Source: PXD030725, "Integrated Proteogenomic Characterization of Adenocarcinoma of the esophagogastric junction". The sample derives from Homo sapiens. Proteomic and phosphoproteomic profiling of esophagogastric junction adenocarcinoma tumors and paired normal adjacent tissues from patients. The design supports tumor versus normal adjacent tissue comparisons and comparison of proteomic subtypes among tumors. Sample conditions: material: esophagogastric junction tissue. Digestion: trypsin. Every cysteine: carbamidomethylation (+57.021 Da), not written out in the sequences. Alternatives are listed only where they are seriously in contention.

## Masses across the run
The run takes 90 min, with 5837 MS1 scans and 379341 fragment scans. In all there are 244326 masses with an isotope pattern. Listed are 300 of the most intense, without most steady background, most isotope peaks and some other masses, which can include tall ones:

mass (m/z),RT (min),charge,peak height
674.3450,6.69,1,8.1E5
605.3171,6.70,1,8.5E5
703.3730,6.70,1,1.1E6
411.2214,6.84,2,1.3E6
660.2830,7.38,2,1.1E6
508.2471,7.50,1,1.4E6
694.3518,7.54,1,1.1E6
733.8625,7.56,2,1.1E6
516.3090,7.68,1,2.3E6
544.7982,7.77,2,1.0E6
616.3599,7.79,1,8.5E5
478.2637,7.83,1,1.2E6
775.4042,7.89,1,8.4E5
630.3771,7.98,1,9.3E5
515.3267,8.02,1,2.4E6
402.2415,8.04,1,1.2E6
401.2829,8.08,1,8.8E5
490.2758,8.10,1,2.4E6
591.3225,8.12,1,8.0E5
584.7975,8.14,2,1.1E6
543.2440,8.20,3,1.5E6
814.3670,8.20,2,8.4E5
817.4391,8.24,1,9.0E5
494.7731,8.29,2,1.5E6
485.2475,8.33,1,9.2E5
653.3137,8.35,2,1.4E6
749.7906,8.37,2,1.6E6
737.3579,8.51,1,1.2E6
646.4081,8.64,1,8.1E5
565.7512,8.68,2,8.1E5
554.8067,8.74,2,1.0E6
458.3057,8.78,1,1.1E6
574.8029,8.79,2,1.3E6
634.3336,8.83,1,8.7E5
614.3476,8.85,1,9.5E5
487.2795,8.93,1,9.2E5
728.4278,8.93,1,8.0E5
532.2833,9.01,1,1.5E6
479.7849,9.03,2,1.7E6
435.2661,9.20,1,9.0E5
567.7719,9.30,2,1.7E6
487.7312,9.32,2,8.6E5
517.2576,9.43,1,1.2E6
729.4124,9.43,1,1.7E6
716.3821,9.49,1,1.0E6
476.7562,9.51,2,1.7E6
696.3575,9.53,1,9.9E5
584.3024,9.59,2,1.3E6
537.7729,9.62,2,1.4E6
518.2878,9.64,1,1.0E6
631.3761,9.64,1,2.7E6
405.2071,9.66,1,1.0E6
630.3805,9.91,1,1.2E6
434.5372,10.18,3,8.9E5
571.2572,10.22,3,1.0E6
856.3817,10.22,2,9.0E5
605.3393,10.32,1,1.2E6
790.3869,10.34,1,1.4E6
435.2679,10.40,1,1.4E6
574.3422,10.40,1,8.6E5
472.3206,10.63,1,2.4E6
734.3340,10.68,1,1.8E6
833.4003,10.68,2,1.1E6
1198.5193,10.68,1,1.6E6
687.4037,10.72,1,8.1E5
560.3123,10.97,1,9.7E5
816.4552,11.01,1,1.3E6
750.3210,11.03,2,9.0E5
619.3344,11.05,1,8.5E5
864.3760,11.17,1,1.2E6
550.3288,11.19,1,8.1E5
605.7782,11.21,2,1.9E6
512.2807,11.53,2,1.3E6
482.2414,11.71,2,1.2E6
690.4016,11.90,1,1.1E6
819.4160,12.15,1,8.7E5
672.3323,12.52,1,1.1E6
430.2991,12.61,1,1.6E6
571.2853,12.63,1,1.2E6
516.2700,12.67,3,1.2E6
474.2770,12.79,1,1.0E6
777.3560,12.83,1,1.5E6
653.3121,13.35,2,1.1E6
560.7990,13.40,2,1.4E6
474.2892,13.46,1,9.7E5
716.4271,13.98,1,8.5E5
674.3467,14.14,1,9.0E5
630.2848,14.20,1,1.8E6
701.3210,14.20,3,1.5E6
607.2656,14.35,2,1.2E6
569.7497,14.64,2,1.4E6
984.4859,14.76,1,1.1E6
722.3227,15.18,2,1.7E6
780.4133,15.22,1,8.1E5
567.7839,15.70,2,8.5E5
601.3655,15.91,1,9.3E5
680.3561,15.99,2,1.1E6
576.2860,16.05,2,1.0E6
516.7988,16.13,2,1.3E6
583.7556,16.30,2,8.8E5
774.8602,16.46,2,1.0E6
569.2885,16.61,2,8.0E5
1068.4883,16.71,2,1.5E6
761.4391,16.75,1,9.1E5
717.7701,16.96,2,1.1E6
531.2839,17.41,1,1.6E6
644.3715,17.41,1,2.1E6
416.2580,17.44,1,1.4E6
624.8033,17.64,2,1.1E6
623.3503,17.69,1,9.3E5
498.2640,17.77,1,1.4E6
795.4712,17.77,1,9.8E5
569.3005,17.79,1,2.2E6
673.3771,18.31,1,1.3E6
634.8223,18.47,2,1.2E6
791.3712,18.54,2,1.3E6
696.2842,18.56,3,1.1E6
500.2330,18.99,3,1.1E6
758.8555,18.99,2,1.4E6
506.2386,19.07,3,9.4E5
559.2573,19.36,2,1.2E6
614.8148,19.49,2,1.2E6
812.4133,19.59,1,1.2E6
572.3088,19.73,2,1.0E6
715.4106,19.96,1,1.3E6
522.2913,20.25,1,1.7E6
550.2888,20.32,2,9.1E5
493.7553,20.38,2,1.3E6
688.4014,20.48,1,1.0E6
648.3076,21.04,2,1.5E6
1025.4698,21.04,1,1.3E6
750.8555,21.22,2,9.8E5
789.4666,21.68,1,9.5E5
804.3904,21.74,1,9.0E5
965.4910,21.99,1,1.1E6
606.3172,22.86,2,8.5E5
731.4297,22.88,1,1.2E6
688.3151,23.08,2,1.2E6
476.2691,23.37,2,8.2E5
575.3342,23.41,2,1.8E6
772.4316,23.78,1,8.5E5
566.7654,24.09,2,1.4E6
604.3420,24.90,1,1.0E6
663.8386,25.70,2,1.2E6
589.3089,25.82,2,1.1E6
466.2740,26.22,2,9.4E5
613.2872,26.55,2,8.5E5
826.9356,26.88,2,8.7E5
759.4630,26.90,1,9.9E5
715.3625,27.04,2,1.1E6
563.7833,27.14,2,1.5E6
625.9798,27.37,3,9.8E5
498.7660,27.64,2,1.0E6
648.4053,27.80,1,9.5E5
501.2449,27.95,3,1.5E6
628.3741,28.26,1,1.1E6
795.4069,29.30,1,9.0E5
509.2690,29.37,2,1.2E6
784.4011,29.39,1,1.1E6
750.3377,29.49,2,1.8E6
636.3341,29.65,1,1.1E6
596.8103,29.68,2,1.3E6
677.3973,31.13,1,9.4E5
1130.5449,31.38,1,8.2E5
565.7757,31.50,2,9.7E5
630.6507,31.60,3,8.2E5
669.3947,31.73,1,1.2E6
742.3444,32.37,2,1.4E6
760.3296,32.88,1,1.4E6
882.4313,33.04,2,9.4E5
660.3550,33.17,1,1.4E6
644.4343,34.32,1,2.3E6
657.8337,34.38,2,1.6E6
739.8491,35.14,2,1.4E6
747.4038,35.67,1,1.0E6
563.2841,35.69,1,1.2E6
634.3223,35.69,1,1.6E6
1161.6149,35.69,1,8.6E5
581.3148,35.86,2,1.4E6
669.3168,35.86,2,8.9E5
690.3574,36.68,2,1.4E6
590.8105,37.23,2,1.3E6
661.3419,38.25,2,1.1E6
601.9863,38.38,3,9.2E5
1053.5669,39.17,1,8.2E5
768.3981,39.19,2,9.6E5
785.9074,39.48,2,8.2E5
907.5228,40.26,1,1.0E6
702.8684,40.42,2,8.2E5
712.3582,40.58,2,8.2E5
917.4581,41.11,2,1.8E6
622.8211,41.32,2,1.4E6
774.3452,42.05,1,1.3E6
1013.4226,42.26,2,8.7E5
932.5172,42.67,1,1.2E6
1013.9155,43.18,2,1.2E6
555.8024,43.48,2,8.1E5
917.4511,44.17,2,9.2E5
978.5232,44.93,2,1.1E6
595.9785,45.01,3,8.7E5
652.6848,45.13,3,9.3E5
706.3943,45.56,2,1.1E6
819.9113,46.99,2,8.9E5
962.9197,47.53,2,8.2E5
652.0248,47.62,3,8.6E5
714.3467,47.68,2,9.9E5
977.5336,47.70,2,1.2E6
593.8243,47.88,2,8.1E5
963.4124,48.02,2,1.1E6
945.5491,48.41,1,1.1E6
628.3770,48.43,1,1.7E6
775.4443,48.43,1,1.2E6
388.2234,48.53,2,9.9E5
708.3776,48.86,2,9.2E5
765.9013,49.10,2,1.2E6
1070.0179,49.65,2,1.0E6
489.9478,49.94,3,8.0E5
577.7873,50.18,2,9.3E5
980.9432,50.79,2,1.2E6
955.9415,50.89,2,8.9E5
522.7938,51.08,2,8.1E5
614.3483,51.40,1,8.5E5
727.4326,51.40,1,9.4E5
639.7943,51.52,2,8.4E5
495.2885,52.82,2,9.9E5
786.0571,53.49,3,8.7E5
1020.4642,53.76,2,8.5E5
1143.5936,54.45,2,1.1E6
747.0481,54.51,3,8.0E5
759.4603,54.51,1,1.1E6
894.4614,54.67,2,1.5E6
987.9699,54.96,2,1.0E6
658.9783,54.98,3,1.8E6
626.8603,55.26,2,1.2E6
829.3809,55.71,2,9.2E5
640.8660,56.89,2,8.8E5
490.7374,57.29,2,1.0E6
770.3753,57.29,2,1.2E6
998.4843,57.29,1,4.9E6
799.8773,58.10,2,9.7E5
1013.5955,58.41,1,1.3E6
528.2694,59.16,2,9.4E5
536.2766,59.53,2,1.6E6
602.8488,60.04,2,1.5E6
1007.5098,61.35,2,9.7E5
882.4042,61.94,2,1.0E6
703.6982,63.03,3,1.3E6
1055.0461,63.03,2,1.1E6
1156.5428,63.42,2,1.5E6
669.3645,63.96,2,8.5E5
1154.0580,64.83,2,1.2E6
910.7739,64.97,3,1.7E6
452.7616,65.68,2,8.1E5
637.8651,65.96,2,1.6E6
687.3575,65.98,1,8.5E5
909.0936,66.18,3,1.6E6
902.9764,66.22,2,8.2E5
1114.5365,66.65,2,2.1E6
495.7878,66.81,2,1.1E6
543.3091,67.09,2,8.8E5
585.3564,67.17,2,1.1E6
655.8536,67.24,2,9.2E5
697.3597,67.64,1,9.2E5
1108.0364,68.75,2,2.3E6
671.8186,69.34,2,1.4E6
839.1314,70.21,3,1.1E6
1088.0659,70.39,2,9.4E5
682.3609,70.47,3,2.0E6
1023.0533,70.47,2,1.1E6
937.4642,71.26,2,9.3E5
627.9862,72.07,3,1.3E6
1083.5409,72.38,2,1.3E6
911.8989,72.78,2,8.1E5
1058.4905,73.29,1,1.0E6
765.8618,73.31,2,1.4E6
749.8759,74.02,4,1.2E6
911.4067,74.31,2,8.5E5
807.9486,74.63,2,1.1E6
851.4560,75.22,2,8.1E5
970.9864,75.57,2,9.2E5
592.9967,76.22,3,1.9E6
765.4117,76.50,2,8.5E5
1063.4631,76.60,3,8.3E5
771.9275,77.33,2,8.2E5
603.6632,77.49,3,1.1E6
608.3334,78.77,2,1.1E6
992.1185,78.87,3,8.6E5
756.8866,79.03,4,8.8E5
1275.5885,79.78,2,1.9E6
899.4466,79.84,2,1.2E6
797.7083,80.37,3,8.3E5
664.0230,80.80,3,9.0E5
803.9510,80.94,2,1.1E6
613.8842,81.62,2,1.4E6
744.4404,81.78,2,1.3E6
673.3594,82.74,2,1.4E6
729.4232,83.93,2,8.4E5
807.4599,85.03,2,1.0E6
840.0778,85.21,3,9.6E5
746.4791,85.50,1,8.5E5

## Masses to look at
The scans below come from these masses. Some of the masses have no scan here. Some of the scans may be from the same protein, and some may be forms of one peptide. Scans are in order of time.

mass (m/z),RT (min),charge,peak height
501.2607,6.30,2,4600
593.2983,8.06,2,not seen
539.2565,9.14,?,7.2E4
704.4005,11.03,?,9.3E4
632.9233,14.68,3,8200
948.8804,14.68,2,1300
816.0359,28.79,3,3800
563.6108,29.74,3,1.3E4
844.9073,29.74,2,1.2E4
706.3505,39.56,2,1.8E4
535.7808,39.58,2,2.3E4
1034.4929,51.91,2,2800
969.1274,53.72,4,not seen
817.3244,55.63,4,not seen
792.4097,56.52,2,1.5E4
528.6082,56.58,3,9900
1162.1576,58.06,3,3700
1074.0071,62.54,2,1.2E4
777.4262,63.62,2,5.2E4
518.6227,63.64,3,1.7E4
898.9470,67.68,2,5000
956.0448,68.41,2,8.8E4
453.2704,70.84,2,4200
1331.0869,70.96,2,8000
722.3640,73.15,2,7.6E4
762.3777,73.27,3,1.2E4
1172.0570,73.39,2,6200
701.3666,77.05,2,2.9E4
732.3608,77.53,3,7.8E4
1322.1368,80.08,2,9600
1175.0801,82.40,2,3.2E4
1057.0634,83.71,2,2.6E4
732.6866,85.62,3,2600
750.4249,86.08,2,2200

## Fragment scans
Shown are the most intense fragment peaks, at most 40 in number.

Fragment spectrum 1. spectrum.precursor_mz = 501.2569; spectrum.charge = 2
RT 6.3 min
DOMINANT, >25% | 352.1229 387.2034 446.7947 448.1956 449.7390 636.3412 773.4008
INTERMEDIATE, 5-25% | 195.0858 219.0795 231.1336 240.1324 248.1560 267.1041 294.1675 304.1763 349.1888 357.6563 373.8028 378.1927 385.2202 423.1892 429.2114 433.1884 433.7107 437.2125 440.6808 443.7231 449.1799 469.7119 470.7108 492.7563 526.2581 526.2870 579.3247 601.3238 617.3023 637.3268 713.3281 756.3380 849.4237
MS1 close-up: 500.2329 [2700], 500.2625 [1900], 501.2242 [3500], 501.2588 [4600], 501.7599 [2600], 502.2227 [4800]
Candidates, best first:
1) VEHGPPHTK, 0.99
Protein: Solute carrier family 12 member 7 (SLC12A7, Q9Y666)
Interpreted peaks:
231.1336	y2-17
248.1560	y2
378.1927	y7-18^2
385.2202	y3
387.2034	y7^2
423.1892	b4
579.3247	y5
617.3023	b6
636.3412	y6
773.4008	y7

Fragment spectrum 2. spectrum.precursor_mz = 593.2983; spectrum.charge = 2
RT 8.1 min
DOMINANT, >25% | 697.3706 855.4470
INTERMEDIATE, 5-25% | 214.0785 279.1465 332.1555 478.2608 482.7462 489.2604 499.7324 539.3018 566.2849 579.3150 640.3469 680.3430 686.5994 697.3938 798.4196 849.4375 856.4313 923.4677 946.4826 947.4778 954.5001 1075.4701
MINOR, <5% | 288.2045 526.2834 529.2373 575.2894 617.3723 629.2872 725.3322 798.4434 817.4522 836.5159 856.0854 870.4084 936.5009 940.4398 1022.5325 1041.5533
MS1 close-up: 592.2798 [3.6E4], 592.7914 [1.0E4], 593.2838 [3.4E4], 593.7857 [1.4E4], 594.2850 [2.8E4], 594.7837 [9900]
Candidates, best first:
1) GSSVGTGTNLHR, 0.99
Protein: Serine/threonine-protein kinase D1 (PRKD1, Q15139)
Interpreted peaks:
214.0785	b3-18
539.3018	y4
629.2872	b8-18
640.3469	y5
680.3430	y6-17
697.3706	y6
798.4196	y7
855.4470	y8
856.4313	b10-18
936.5009	y9-18
954.5001	y9
1041.5533	y10

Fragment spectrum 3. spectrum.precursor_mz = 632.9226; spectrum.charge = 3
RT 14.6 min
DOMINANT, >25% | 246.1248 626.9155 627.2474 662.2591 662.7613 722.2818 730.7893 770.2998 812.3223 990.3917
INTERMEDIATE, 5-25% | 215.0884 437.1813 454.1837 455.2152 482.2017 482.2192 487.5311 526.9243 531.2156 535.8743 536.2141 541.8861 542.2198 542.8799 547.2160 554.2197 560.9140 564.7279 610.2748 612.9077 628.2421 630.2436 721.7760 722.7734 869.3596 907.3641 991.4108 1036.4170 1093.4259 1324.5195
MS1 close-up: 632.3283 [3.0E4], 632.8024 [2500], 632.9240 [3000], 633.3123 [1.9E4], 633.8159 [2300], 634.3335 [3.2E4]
Candidates, best first:
1) CLYHTEGEHCQFCR, 0.99
Protein: Laminin subunit beta-1 (LAMB1, P07942)
Interpreted peaks:
246.1248	a2
437.1813	b3
454.1837	y6^2
482.2192	y3
487.5311	y11^3
531.2156	internal-YHTE
541.8861	y12^3
542.2198	y12^3 isotope
547.2160	y8^2
610.2748	y4
626.9155	p-18^3
627.2474	p-17^3
662.2591	y10^2
662.7613	y10^2 isotope
721.7760	y11-18^2
722.2818	y11-17^2
730.7893	y11^2
770.2998	y5
812.3223	y12^2
907.3641	y6
990.3917	b8
1036.4170	y7
1093.4259	y8

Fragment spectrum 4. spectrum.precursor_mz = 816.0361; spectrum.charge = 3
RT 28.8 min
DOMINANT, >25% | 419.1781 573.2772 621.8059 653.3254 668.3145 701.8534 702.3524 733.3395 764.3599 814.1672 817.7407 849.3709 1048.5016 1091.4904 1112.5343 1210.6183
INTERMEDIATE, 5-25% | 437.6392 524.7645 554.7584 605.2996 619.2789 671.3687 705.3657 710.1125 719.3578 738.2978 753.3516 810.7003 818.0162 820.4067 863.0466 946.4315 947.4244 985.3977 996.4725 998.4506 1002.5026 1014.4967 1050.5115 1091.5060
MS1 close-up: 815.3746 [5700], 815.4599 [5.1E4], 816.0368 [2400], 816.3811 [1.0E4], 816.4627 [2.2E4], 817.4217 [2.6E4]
Candidates, best first:
1) HQVLNDRDEEVELCSSVECK, 0.60
2) VSVDNEDSYM(ox)LVMRNMFSHR, 0.10
3) none of these, 0.30
Protein: Clustered mitochondria protein homolog (CLUH, O75153), if the peptide is right
Interpreted peaks, taking the likeliest candidate:
668.3145	b11^2
947.4244	b16-18^2

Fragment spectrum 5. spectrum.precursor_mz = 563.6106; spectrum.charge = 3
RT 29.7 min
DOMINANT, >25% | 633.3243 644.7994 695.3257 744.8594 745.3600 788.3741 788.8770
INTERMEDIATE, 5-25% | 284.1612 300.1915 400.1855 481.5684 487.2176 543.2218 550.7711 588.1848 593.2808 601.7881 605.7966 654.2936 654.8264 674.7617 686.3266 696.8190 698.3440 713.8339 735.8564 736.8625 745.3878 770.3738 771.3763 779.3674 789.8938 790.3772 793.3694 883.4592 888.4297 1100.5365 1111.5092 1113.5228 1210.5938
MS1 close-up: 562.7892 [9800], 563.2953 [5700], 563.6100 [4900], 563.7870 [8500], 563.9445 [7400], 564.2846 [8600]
Candidates, best first:
1) LSVTSTCGLHKPEPY, 0.99
Protein: Laminin subunit beta-1 (LAMB1, P07942)
Interpreted peaks:
300.1915	b3
487.2176	y4-18
550.7711	y9^2
633.3243	y5
644.7994	y11^2
686.3266	y12-18^2
695.3257	y12^2
735.8564	y13-18^2
744.8594	y13^2
745.3600	y13^2 isotope
745.3878	b14-18^2
770.3738	y6
779.3674	y14-18^2
788.3741	y14^2
788.8770	y14^2 isotope
883.4592	y7
1100.5365	y9

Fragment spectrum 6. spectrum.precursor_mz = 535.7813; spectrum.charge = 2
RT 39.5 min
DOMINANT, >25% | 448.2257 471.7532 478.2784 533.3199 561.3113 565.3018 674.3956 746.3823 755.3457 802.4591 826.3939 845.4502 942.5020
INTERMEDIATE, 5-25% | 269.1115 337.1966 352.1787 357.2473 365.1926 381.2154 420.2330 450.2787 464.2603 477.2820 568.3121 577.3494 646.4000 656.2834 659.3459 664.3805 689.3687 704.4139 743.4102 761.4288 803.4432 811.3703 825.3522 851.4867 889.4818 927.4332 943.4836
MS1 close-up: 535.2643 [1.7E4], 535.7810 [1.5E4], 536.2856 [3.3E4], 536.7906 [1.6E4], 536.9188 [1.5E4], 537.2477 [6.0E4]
Candidates, best first:
1) GAPVGGHILSY, 0.99
Protein: Unconventional myosin-Ic (MYO1C, O00159)
Interpreted peaks:
269.1115	y2
365.1926	internal-GGHI
448.2257	internal-PVGGH
471.7532	y9^2
561.3113	internal-PVGGHI
689.3687	b8
746.3823	y7
802.4591	b9
845.4502	y8
889.4818	b10
942.5020	y9

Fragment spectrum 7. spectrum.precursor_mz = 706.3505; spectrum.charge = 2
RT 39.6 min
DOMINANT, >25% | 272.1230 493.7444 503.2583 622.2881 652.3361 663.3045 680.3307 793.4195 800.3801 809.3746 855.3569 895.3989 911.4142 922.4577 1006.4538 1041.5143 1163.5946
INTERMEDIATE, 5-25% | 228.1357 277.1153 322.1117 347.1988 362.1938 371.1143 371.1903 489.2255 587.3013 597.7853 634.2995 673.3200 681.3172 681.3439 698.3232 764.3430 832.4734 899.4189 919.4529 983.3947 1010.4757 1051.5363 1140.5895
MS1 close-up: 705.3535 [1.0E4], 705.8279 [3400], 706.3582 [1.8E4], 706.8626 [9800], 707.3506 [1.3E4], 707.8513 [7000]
Candidates, best first:
1) GDVVLQSDHVIET, 0.75
2) none of these, 0.25
Protein: Unconventional myosin-Ic (MYO1C, O00159), if the peptide is right
Interpreted peaks:
272.1230	b3
362.1938	y3
371.1903	b4
681.3439	b7-18
800.3801	y7
911.4142	y8-17
1041.5143	y9
1140.5895	y10
1163.5946	b11

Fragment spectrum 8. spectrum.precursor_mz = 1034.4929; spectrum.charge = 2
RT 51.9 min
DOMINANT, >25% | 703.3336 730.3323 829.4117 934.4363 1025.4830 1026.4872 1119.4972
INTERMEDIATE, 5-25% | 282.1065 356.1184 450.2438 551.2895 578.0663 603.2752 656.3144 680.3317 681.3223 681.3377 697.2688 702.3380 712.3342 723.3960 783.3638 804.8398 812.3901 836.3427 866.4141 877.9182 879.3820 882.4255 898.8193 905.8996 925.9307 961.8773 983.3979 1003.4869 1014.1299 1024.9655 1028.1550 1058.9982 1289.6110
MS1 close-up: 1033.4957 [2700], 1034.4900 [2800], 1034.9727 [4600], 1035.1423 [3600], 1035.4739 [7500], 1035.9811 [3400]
Candidates, best first:
1) TVGGSGDGVVTNSAWETFQR, 0.90
Protein: Laminin subunit beta-1 (LAMB1, P07942)
Interpreted peaks:
450.2438	y3
551.2895	y4
680.3317	y5
702.3380	a9
712.3342	b9-18
730.3323	b9
829.4117	b10
866.4141	y6
925.9307	y18-17^2
934.4363	y18^2
1025.4830	p-18^2
1026.4872	b12-18

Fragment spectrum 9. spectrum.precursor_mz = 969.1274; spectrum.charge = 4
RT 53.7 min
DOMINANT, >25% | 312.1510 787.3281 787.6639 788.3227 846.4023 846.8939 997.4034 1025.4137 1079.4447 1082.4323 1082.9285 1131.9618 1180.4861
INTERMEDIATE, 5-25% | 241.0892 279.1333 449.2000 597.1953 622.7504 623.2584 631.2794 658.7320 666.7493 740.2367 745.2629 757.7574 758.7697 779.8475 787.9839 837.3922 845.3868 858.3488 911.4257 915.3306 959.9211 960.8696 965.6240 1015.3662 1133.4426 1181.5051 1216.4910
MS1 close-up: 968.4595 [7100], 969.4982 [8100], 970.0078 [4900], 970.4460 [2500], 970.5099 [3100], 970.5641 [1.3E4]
Candidates, best first:
1) GNCFCYGHASECAPVDGFNEEVEGMVHGHCMCR, 0.60
2) none of these, 0.40
Protein: Laminin subunit beta-1 (LAMB1, P07942), if the peptide is right
Interpreted peaks:
622.7504	y10^2
757.7574	b13^2
787.3281	y20^3
787.6639	y20^3 isotope
1082.4323	y18^2
1131.9618	y19^2
1180.4861	y20^2

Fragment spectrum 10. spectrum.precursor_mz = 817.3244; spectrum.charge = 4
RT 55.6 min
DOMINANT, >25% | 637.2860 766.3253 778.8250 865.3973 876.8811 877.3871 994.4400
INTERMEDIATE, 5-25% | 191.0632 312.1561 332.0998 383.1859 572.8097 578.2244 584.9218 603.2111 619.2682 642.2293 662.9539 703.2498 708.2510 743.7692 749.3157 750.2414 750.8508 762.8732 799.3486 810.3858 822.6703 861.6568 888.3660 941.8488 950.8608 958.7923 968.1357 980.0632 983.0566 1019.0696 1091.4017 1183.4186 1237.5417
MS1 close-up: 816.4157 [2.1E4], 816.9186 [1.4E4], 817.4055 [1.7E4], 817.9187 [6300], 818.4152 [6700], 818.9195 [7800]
Candidates, best first:
1) GNCFCYGHASECAPVDGFNEEVEGMVHGH, 0.90
Protein: Laminin subunit beta-1 (LAMB1, P07942)
Interpreted peaks:
312.1561	internal-PVD
332.0998	b3
584.9218	y16^3
619.2682	y11^2
637.2860	y6
642.2293	b11^2
766.3253	y7
778.8250	y14^2
865.3973	y8
876.8811	y16^2
877.3871	y16^2 isotope
941.8488	b17^2
994.4400	y9
1237.5417	y11

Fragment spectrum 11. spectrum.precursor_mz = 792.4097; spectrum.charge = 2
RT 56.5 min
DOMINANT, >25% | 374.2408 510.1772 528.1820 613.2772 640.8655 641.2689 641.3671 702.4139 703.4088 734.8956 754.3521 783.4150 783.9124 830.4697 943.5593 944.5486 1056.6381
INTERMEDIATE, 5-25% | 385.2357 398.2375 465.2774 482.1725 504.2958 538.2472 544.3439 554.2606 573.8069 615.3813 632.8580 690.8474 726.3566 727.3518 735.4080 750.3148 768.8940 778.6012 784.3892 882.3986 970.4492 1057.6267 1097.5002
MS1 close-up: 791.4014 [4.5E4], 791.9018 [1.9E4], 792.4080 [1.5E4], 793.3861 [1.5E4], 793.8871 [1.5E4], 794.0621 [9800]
Candidates, best first:
1) DGMSHLIQSAGLGGLK, 0.99
Protein: Solute carrier family 12 member 7 (SLC12A7, Q9Y666)
Interpreted peaks:
374.2408	y4
510.1772	b5-18
528.1820	b5
544.3439	y6
613.2772	a6
615.3813	y7
640.8655	y13^2
641.2689	b6
641.3671	y13^2 isotope
702.4139	y8
726.3566	a7
734.8956	y15^2
754.3521	b7
783.4150	p-18^2
783.9124	p-18^2 isotope
830.4697	y9
882.3986	b8
943.5593	y10
1056.6381	y11
1097.5002	b11

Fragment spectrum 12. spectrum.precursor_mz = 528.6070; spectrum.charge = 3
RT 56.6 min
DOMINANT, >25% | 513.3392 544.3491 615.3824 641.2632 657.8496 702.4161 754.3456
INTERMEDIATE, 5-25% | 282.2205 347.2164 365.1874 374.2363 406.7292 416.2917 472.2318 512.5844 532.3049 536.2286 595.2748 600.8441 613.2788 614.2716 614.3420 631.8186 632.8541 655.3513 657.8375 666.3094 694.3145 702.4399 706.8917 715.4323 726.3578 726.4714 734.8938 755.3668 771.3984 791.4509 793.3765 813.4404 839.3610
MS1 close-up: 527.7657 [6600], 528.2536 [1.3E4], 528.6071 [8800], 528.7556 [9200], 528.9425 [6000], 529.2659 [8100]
Same neutral mass as scan 11, in a different charge state and at about the same time. The peaks in common include scan 11's b6, b7, y4, y6, y7, y8 and y15^2.
Candidates, best first:
1) DGMSHLIQSAGLGGLK, 0.90
Protein: Solute carrier family 12 member 7 (SLC12A7, Q9Y666)
Interpreted peaks:
374.2363	y4
406.7292	y9-18^2
544.3491	y6
615.3824	y7
641.2632	b6
702.4161	y8
726.3578	a7
734.8938	y15^2
754.3456	b7
813.4404	y9-17

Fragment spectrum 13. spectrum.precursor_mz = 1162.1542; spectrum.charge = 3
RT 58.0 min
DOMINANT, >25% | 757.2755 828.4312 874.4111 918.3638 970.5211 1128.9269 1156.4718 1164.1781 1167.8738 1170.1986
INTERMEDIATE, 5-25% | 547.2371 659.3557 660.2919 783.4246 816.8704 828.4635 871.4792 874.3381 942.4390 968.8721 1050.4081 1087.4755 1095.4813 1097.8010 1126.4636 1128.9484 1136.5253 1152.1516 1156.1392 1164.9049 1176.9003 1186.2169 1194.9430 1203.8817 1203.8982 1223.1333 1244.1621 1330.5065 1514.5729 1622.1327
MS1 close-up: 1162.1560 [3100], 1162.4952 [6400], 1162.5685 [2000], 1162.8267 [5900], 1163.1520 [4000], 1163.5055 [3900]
Candidates, best first:
1) LQSLDLSAAAEMTCGTPPGASCSETECGGPNCR, 0.90
Protein: Laminin subunit beta-1 (LAMB1, P07942)
Interpreted peaks:
660.2919	y6
757.2755	y13^2
828.4312	b8
918.3638	y17^2
968.8721	y18^2
970.5211	b10
1050.4081	y9
1156.1392	p-18^3
1156.4718	p-17^3
1622.1327	y31^2

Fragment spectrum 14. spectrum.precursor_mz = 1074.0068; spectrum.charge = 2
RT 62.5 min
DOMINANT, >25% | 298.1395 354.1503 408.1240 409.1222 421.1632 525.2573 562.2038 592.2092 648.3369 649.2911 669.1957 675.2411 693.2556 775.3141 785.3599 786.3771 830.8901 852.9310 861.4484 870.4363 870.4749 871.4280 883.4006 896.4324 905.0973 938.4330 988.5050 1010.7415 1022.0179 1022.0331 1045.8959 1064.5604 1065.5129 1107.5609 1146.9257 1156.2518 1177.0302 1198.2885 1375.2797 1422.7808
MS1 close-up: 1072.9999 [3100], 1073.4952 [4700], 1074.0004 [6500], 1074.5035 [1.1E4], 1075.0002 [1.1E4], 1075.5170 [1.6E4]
Candidates, best first:
1) M(ox)EMPSTPQQLQNLTEDIR, 0.50
2) MEM(ox)PSTPQQLQNLTEDIR, 0.10
3) none of these, 0.40
Protein: Laminin subunit beta-1 (LAMB1, P07942), if the peptide is right
Interpreted peaks, taking the likeliest candidate:
408.1240	b3
592.2092	b5
675.2411	b6-18
693.2556	b6
861.4484	y15-18^2
988.5050	y8

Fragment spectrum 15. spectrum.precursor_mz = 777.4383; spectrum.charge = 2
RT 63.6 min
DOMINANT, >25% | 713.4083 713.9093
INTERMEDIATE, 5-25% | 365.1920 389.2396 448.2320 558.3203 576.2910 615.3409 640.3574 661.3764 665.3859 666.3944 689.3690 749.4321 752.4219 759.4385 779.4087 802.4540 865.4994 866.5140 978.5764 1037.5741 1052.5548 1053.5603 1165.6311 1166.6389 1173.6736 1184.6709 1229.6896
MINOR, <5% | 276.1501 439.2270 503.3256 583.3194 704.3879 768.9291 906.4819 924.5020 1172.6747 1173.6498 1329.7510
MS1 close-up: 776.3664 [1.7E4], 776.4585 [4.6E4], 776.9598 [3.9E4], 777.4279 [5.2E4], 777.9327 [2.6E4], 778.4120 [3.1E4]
Compared with scan 6, this peptide measures about 483.31 Da heavier. Shared peaks include scan 6's b8 and b9. Shifted by that mass, divided by the ion's charge: scan 6's y2 to 752.4219 (y6 here), y7 to 1229.6896 (y11 here), y9^2 to 713.4083 (y13^2 here).
Candidates, best first:
1) GAPVGGHILSYLLEK, 0.99
Protein: Unconventional myosin-Ic (MYO1C, O00159)
Interpreted peaks:
276.1501	y2
365.1920	internal-GGHI
389.2396	y3
439.2270	b6
448.2320	internal-PVGGH
558.3203	y9^2
576.2910	b7
583.3194	b12^2
615.3409	y11^2
661.3764	a8
665.3859	y5
689.3690	b8
704.3879	b14^2
713.4083	y13^2
713.9093	y13^2 isotope
752.4219	y6
768.9291	p-17^2
802.4540	b9
865.4994	y7
978.5764	y8
1052.5548	b11
1053.5603	b11 isotope
1165.6311	b12
1166.6389	b12 isotope
1172.6747	y10
1229.6896	y11

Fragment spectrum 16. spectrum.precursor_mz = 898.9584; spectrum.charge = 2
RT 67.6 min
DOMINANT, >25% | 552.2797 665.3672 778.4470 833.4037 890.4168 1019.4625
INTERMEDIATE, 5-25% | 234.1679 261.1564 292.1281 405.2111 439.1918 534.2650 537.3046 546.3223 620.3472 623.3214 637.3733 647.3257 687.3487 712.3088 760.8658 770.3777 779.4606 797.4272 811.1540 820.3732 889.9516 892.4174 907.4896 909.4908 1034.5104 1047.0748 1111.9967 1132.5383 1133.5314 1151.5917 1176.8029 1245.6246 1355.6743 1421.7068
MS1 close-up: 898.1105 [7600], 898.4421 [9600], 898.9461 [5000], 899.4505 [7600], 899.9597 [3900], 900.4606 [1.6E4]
Candidates, best first:
1) IFYQLLEGGEEETLR, 0.99
Protein: Unconventional myosin-Ic (MYO1C, O00159)
Interpreted peaks:
261.1564	b2
292.1281	internal-YQ
405.2111	internal-YQL
534.2650	b4-18
552.2797	b4
623.3214	y11^2
637.3733	a5
647.3257	y5
665.3672	b5
687.3487	y12^2
778.4470	b6
833.4037	y7
889.9516	p-18^2
890.4168	y8
907.4896	b7
1019.4625	y9
1132.5383	y10
1133.5314	b10-17
1245.6246	y11
1355.6743	y12-18

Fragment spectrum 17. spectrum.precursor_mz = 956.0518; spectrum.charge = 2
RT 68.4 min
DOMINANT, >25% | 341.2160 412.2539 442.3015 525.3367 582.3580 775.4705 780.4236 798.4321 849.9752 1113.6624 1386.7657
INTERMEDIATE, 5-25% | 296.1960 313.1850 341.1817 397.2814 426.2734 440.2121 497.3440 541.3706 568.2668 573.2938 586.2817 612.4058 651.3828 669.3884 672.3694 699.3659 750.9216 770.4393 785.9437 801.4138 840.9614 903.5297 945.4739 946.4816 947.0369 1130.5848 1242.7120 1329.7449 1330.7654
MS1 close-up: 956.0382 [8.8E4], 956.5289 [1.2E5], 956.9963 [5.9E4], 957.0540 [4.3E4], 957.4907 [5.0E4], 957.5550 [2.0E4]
Candidates, best first:
1) VLQALGSEPIQYAVPVVK, 0.99
Protein: Unconventional myosin-Ic (MYO1C, O00159)
Interpreted peaks:
296.1960	internal-VPV
313.1850	internal-LQA
341.2160	b3
412.2539	b4
426.2734	internal-LQAL
442.3015	y4
497.3440	a5
525.3367	b5
541.3706	y5
582.3580	b6
612.4058	y6
651.3828	b7-18
669.3884	b7
672.3694	internal-PIQYAV
770.4393	a8
775.4705	y7
780.4236	b8-18
785.9437	y15^2
798.4321	b8
840.9614	y16-18^2
849.9752	y16^2
903.5297	y8
947.0369	p-18^2
1113.6624	y10
1242.7120	y11
1329.7449	y12
1386.7657	y13

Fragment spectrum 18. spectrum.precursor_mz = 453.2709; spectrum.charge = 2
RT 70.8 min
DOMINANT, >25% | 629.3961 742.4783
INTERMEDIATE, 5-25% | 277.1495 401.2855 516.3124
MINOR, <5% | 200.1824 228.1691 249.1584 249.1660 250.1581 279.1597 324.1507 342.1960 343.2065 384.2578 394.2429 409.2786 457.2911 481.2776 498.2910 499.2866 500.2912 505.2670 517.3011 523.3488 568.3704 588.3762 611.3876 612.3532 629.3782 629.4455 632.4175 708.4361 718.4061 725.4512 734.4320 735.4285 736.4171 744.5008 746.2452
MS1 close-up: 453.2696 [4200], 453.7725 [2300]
Candidates, best first:
1) YILDLLR, 0.85
2) none of these, 0.15
Protein: Clustered mitochondria protein homolog (CLUH, O75153) (or a close relative)
Interpreted peaks:
249.1584	a2
384.2578	y3-17
401.2855	y3
499.2866	y4-17
505.2670	b4
516.3124	y4
611.3876	y5-18
629.3961	y5
725.4512	y6-17
742.4783	y6

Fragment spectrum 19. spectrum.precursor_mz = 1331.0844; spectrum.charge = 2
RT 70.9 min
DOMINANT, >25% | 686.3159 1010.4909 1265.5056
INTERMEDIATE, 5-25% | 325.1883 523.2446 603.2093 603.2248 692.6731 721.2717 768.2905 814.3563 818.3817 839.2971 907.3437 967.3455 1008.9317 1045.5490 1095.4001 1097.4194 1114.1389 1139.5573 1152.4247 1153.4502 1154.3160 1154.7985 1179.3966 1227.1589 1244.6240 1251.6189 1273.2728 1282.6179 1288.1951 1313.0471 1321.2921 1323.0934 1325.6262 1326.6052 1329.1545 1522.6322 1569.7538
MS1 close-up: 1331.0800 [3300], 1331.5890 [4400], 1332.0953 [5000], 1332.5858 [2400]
Candidates, best first: none found

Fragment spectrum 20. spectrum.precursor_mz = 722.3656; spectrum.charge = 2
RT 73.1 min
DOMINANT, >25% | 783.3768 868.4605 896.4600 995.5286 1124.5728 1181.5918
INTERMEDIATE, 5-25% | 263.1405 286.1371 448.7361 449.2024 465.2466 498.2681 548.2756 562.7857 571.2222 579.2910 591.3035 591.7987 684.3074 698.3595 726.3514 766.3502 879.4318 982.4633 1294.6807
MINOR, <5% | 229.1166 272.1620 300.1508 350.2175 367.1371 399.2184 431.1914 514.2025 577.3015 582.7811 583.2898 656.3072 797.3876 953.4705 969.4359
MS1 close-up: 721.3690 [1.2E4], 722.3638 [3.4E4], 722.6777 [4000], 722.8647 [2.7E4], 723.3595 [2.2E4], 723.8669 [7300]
Candidates, best first: unidentified

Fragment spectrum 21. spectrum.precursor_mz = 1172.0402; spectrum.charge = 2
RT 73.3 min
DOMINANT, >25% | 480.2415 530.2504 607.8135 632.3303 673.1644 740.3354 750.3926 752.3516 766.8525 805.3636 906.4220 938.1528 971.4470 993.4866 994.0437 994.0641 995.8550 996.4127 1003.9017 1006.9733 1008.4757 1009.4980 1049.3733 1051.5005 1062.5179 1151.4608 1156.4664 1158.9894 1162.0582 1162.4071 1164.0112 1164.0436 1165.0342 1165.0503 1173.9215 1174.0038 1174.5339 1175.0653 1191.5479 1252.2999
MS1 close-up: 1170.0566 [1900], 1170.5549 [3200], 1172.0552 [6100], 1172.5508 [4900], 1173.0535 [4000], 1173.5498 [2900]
Candidates, best first:
1) ENSPFLNNVEVEQESFFEGK, 0.60
2) none of these, 0.40
Protein: Solute carrier family 12 member 7 (SLC12A7, Q9Y666), if the peptide is right
Interpreted peaks:
480.2415	y4
971.4470	y8
1006.9733	y17^2

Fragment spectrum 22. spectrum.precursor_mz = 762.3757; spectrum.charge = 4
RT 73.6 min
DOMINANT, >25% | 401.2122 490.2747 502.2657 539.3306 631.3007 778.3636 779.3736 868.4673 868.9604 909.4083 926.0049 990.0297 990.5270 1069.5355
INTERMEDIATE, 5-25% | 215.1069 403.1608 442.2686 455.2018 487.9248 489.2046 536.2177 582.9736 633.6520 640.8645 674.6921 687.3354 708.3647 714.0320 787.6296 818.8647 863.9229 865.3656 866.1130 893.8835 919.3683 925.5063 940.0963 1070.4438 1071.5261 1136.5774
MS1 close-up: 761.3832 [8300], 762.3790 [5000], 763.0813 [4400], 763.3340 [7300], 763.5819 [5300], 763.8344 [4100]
Candidates, best first:
1) NEVAILQNLHHPGVVNLECMFETPER, 0.60
2) none of these, 0.40
Protein: Serine/threonine-protein kinase D1 (PRKD1, Q15139), if the peptide is right
Interpreted peaks:
401.2122	y3
403.1608	internal-LEC
455.2018	y7^2
502.2657	y4
631.3007	y5
778.3636	y6
868.4673	b16^2
909.4083	y7
1069.5355	b19^2

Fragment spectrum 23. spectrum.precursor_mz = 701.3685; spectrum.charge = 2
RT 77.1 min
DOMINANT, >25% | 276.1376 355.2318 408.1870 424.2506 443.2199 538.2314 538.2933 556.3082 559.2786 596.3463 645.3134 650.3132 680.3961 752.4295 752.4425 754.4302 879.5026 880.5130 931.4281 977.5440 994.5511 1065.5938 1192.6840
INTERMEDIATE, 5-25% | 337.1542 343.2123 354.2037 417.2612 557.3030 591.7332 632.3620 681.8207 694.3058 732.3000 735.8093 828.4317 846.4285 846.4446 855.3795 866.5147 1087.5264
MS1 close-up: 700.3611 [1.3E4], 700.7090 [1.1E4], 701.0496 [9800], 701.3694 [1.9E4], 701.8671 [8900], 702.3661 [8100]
Candidates, best first:
1) LLQSNPVLEAFGN, 0.85
2) none of these, 0.15
Protein: Unconventional myosin-Ic (MYO1C, O00159) (or a close relative)
Interpreted peaks:
337.1542	y3
355.2318	b3
408.1870	y4
424.2506	b4-18
538.2933	b5-18
556.3082	b5
650.3132	y6
752.4295	b7
828.4317	y8-18
846.4285	y8
994.5511	b9
1065.5938	b10

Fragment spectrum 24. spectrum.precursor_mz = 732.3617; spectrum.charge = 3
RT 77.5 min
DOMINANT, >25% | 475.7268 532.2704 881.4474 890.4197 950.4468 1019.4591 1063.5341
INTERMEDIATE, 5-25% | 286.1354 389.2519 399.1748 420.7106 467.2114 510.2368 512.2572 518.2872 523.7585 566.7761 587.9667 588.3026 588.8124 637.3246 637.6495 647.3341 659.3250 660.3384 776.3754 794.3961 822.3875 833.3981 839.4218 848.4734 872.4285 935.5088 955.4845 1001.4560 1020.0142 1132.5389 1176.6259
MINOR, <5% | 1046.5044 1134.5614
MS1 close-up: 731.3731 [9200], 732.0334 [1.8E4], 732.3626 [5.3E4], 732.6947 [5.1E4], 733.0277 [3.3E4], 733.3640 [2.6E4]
Against scan 16, the neutral mass is about 398.16 Da heavier. Shared peaks include scan 16's y5, y7, y8, y9 and y10. Shifted by that mass: scan 16's b2 to 659.3250 (b5 here), b4 to 950.4468 (b7 here), b5 to 1063.5341 (b8 here), b6 to 1176.6259 (b9 here).
Candidates, best first:
1) NFHIFYQLLEGGEEETLR, 0.99
Protein: Unconventional myosin-Ic (MYO1C, O00159)
Interpreted peaks:
389.2519	y3
399.1748	b3
467.2114	b7-17^2
475.7268	b7^2
510.2368	y9^2
512.2572	b4
518.2872	y4
523.7585	b8-17^2
532.2704	b8^2
566.7761	y10^2
588.8124	b9^2
647.3341	y5
659.3250	b5
776.3754	y6
794.3961	a6
822.3875	b6
833.3981	y7
890.4197	y8
950.4468	b7
1001.4560	y9-18
1019.4591	y9
1046.5044	b8-17
1063.5341	b8
1132.5389	y10
1176.6259	b9

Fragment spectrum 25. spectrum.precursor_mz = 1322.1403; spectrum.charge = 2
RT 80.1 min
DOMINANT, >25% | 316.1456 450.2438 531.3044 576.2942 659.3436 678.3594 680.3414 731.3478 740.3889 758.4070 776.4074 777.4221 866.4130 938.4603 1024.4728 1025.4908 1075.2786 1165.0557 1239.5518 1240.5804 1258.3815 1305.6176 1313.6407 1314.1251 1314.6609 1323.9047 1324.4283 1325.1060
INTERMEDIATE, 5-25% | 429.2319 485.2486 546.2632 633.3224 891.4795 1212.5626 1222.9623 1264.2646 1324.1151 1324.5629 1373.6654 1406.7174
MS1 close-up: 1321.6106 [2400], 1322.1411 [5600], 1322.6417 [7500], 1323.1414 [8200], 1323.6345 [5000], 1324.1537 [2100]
Compared with scan 8, the neutral mass is about 575.29 Da heavier. The peaks in common include that scan's y3, y5 and y6. Moved by the same mass: that scan's b9 to 1305.6176 (b14 here).
Candidates, best first:
1) SLDIFTVGGSGDGVVTNSAWETFQR, 0.90
Protein: Laminin subunit beta-1 (LAMB1, P07942)
Interpreted peaks:
316.1456	b3
429.2319	b4
450.2438	y3
576.2942	b5
659.3436	b6-18
680.3414	y5
758.4070	b7-18
776.4074	b7
866.4130	y6
1024.4728	y8
1025.4908	y20-18^2
1239.5518	y10
1305.6176	b14
1313.6407	p-17^2

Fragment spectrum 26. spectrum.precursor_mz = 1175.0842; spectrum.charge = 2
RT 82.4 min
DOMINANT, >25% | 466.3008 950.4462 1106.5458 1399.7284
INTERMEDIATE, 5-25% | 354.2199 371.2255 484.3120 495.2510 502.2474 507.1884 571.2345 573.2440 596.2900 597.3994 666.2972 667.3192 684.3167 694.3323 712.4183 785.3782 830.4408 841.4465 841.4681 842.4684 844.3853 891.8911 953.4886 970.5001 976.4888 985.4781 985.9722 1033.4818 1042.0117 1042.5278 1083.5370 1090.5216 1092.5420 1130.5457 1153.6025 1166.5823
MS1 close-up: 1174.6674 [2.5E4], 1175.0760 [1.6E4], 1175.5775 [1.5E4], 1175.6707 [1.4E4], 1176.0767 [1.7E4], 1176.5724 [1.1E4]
Candidates, best first:
1) GIISILDEECLRPGEATDLTF, 0.99
Protein: Unconventional myosin-Ic (MYO1C, O00159)
Interpreted peaks:
371.2255	b4
466.3008	b5-18
484.3120	b5
495.2510	y4
571.2345	internal-PGEATD
596.2900	y5
597.3994	b6
667.3192	y6
712.4183	b7
841.4681	b8
950.4462	y9
970.5001	b9
976.4888	b18-18^2
985.4781	b18^2
985.9722	b18^2 isotope
1033.4818	y18^2
1042.0117	b19^2
1083.5370	b20-18^2
1092.5420	b20^2
1106.5458	y10
1130.5457	b10
1166.5823	p-17^2
1399.7284	b12

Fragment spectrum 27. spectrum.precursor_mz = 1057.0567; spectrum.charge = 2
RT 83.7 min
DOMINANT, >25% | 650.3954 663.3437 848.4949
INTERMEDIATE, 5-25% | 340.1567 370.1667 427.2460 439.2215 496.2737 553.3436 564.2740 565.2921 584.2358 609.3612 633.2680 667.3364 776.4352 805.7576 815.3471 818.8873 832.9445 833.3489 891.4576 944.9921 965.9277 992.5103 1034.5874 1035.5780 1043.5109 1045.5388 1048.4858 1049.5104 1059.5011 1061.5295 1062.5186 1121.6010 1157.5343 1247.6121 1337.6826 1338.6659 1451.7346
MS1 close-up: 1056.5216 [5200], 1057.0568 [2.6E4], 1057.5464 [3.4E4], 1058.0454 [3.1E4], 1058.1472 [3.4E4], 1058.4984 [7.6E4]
Candidates, best first:
1) (pyro)-QLPQNVLDTSWPTPPPALR, 0.99
Protein: Unconventional myosin-Ic (MYO1C, O00159)
Interpreted peaks:
553.3436	y5
564.2740	b5
650.3954	y6
663.3437	b6
667.3364	internal-PQNVLD
776.4352	b7
848.4949	y8
891.4576	b8
944.9921	y17^2
992.5103	b9
1034.5874	y9
1061.5295	b10-18
1062.5186	b10-17
1121.6010	y10
1247.6121	b11-18
1337.6826	y12

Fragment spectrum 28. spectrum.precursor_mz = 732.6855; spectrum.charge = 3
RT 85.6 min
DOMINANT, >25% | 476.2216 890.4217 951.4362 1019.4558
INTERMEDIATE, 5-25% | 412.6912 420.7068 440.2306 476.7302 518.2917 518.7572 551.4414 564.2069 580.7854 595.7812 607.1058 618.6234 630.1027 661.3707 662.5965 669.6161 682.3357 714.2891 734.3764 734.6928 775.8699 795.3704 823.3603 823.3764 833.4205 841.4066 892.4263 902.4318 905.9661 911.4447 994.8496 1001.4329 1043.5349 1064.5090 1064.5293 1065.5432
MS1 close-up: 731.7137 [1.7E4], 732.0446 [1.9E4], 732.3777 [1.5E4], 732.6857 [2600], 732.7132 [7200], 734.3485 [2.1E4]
Against scan 24, this peptide measures about 0.97 Da heavier. Shared peaks include scan 24's y4, y8 and y9. Shifted by that mass, divided by the ion's charge: that scan's b6 to 823.3764, b7 to 951.4362, b7^2 to 476.2216, b8 to 1064.5293.
Candidates, best first:
1) N(deam)FHIFYQLLEGGEEETLR, 0.80
2) none of these, 0.20
Protein: Unconventional myosin-Ic (MYO1C, O00159), if the peptide is right
Interpreted peaks:
476.2216	b7^2
518.2917	y4
580.7854	b9-17^2
682.3357	b11^2
823.3764	b6
890.4217	y8
951.4362	b7
1019.4558	y9
1064.5293	b8

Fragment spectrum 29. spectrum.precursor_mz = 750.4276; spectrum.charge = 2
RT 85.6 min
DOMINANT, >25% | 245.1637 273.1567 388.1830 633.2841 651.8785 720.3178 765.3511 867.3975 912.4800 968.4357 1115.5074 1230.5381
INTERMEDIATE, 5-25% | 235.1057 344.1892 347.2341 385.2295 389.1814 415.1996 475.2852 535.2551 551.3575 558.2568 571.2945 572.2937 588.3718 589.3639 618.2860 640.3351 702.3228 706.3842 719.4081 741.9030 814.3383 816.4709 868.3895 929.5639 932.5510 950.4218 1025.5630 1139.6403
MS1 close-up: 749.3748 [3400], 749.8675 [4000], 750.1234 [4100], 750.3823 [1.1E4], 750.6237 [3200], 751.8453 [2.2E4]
Candidates, best first:
1) M(ox)S(-h2o)LLQLVEILQSK, 0.30
2) none of these, 0.70
Protein: Unconventional myosin-Ic (MYO1C, O00159), if the peptide is right
Interpreted peaks:
344.1892	y3-18
475.2852	y4
571.2945	b5
588.3718	y5
741.9030	p-17^2
816.4709	y7
912.4800	b8
929.5639	y8
1025.5630	b9

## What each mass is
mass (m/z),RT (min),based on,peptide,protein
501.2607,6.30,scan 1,VEHGPPHTK,SLC12A7
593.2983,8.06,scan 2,GSSVGTGTNLHR,PRKD1
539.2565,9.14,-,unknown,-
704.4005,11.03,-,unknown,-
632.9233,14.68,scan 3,CLYHTEGEHCQFCR,LAMB1
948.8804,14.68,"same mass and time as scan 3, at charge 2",CLYHTEGEHCQFCR,LAMB1
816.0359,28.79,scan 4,HQVLNDRDEEVELCSSVECK (uncertain),"CLUH, if the peptide is right"
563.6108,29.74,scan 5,LSVTSTCGLHKPEPY,LAMB1
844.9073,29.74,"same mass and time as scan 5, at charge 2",LSVTSTCGLHKPEPY,LAMB1
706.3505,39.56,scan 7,GDVVLQSDHVIET (uncertain),"MYO1C, if the peptide is right"
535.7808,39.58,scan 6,GAPVGGHILSY,MYO1C
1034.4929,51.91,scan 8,TVGGSGDGVVTNSAWETFQR,LAMB1
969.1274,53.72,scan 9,GNCFCYGHASECAPVDGFNEEVEGMVHGHCMCR (uncertain),"LAMB1, if the peptide is right"
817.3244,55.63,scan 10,GNCFCYGHASECAPVDGFNEEVEGMVHGH,LAMB1
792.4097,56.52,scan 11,DGMSHLIQSAGLGGLK,SLC12A7
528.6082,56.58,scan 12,DGMSHLIQSAGLGGLK,SLC12A7
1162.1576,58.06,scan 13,LQSLDLSAAAEMTCGTPPGASCSETECGGPNCR,LAMB1
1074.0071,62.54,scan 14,M(ox)EMPSTPQQLQNLTEDIR (only a guess),"LAMB1, if the peptide is right"
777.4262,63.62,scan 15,GAPVGGHILSYLLEK,MYO1C
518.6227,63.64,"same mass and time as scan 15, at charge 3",GAPVGGHILSYLLEK,MYO1C
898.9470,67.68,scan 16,IFYQLLEGGEEETLR,MYO1C
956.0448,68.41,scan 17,VLQALGSEPIQYAVPVVK,MYO1C
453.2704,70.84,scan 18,YILDLLR,CLUH (or a close relative)
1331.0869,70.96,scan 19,unknown,-
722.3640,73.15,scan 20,unknown,-
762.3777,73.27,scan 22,NEVAILQNLHHPGVVNLECMFETPER (uncertain),"PRKD1, if the peptide is right"
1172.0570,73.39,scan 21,ENSPFLNNVEVEQESFFEGK (uncertain),"SLC12A7, if the peptide is right"
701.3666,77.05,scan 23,LLQSNPVLEAFGN,MYO1C (or a close relative)
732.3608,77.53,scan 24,NFHIFYQLLEGGEEETLR,MYO1C
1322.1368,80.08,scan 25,SLDIFTVGGSGDGVVTNSAWETFQR,LAMB1
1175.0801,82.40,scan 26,GIISILDEECLRPGEATDLTF,MYO1C
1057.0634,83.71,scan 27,(pyro)-QLPQNVLDTSWPTPPPALR,MYO1C
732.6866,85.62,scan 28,N(deam)FHIFYQLLEGGEEETLR (uncertain),"MYO1C, if the peptide is right"
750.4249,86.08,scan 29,M(ox)S(-h2o)LLQLVEILQSK (only a guess),"MYO1C, if the peptide is right"

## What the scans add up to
- Scans 1, 11 and 12: 2 peptides of Solute carrier family 12 member 7 (SLC12A7, Q9Y666). These scans cover residues 680-688 and 772-787 of its 1083 residues. Scan 21 may belong here too.
- Scans 3, 5, 8, 10, 13 and 25: 6 peptides of Laminin subunit beta-1 (LAMB1, P07942). These scans cover residues 50-64, 269-297, 712-736, 1000-1013 and 1385-1417 of its 1786 residues. Scans 9 and 14 may belong here too.
- Scans 6, 15, 16, 17, 23, 24, 26 and 27: 8 peptides of Unconventional myosin-Ic (MYO1C, O00159). These scans cover residues 174-186, 210-224, 236-253, 489-509, 823-841 and 910-927 of its 1063 residues. 1 of the peptides could also come from a close relative. Scans 7, 28 and 29 may belong here too.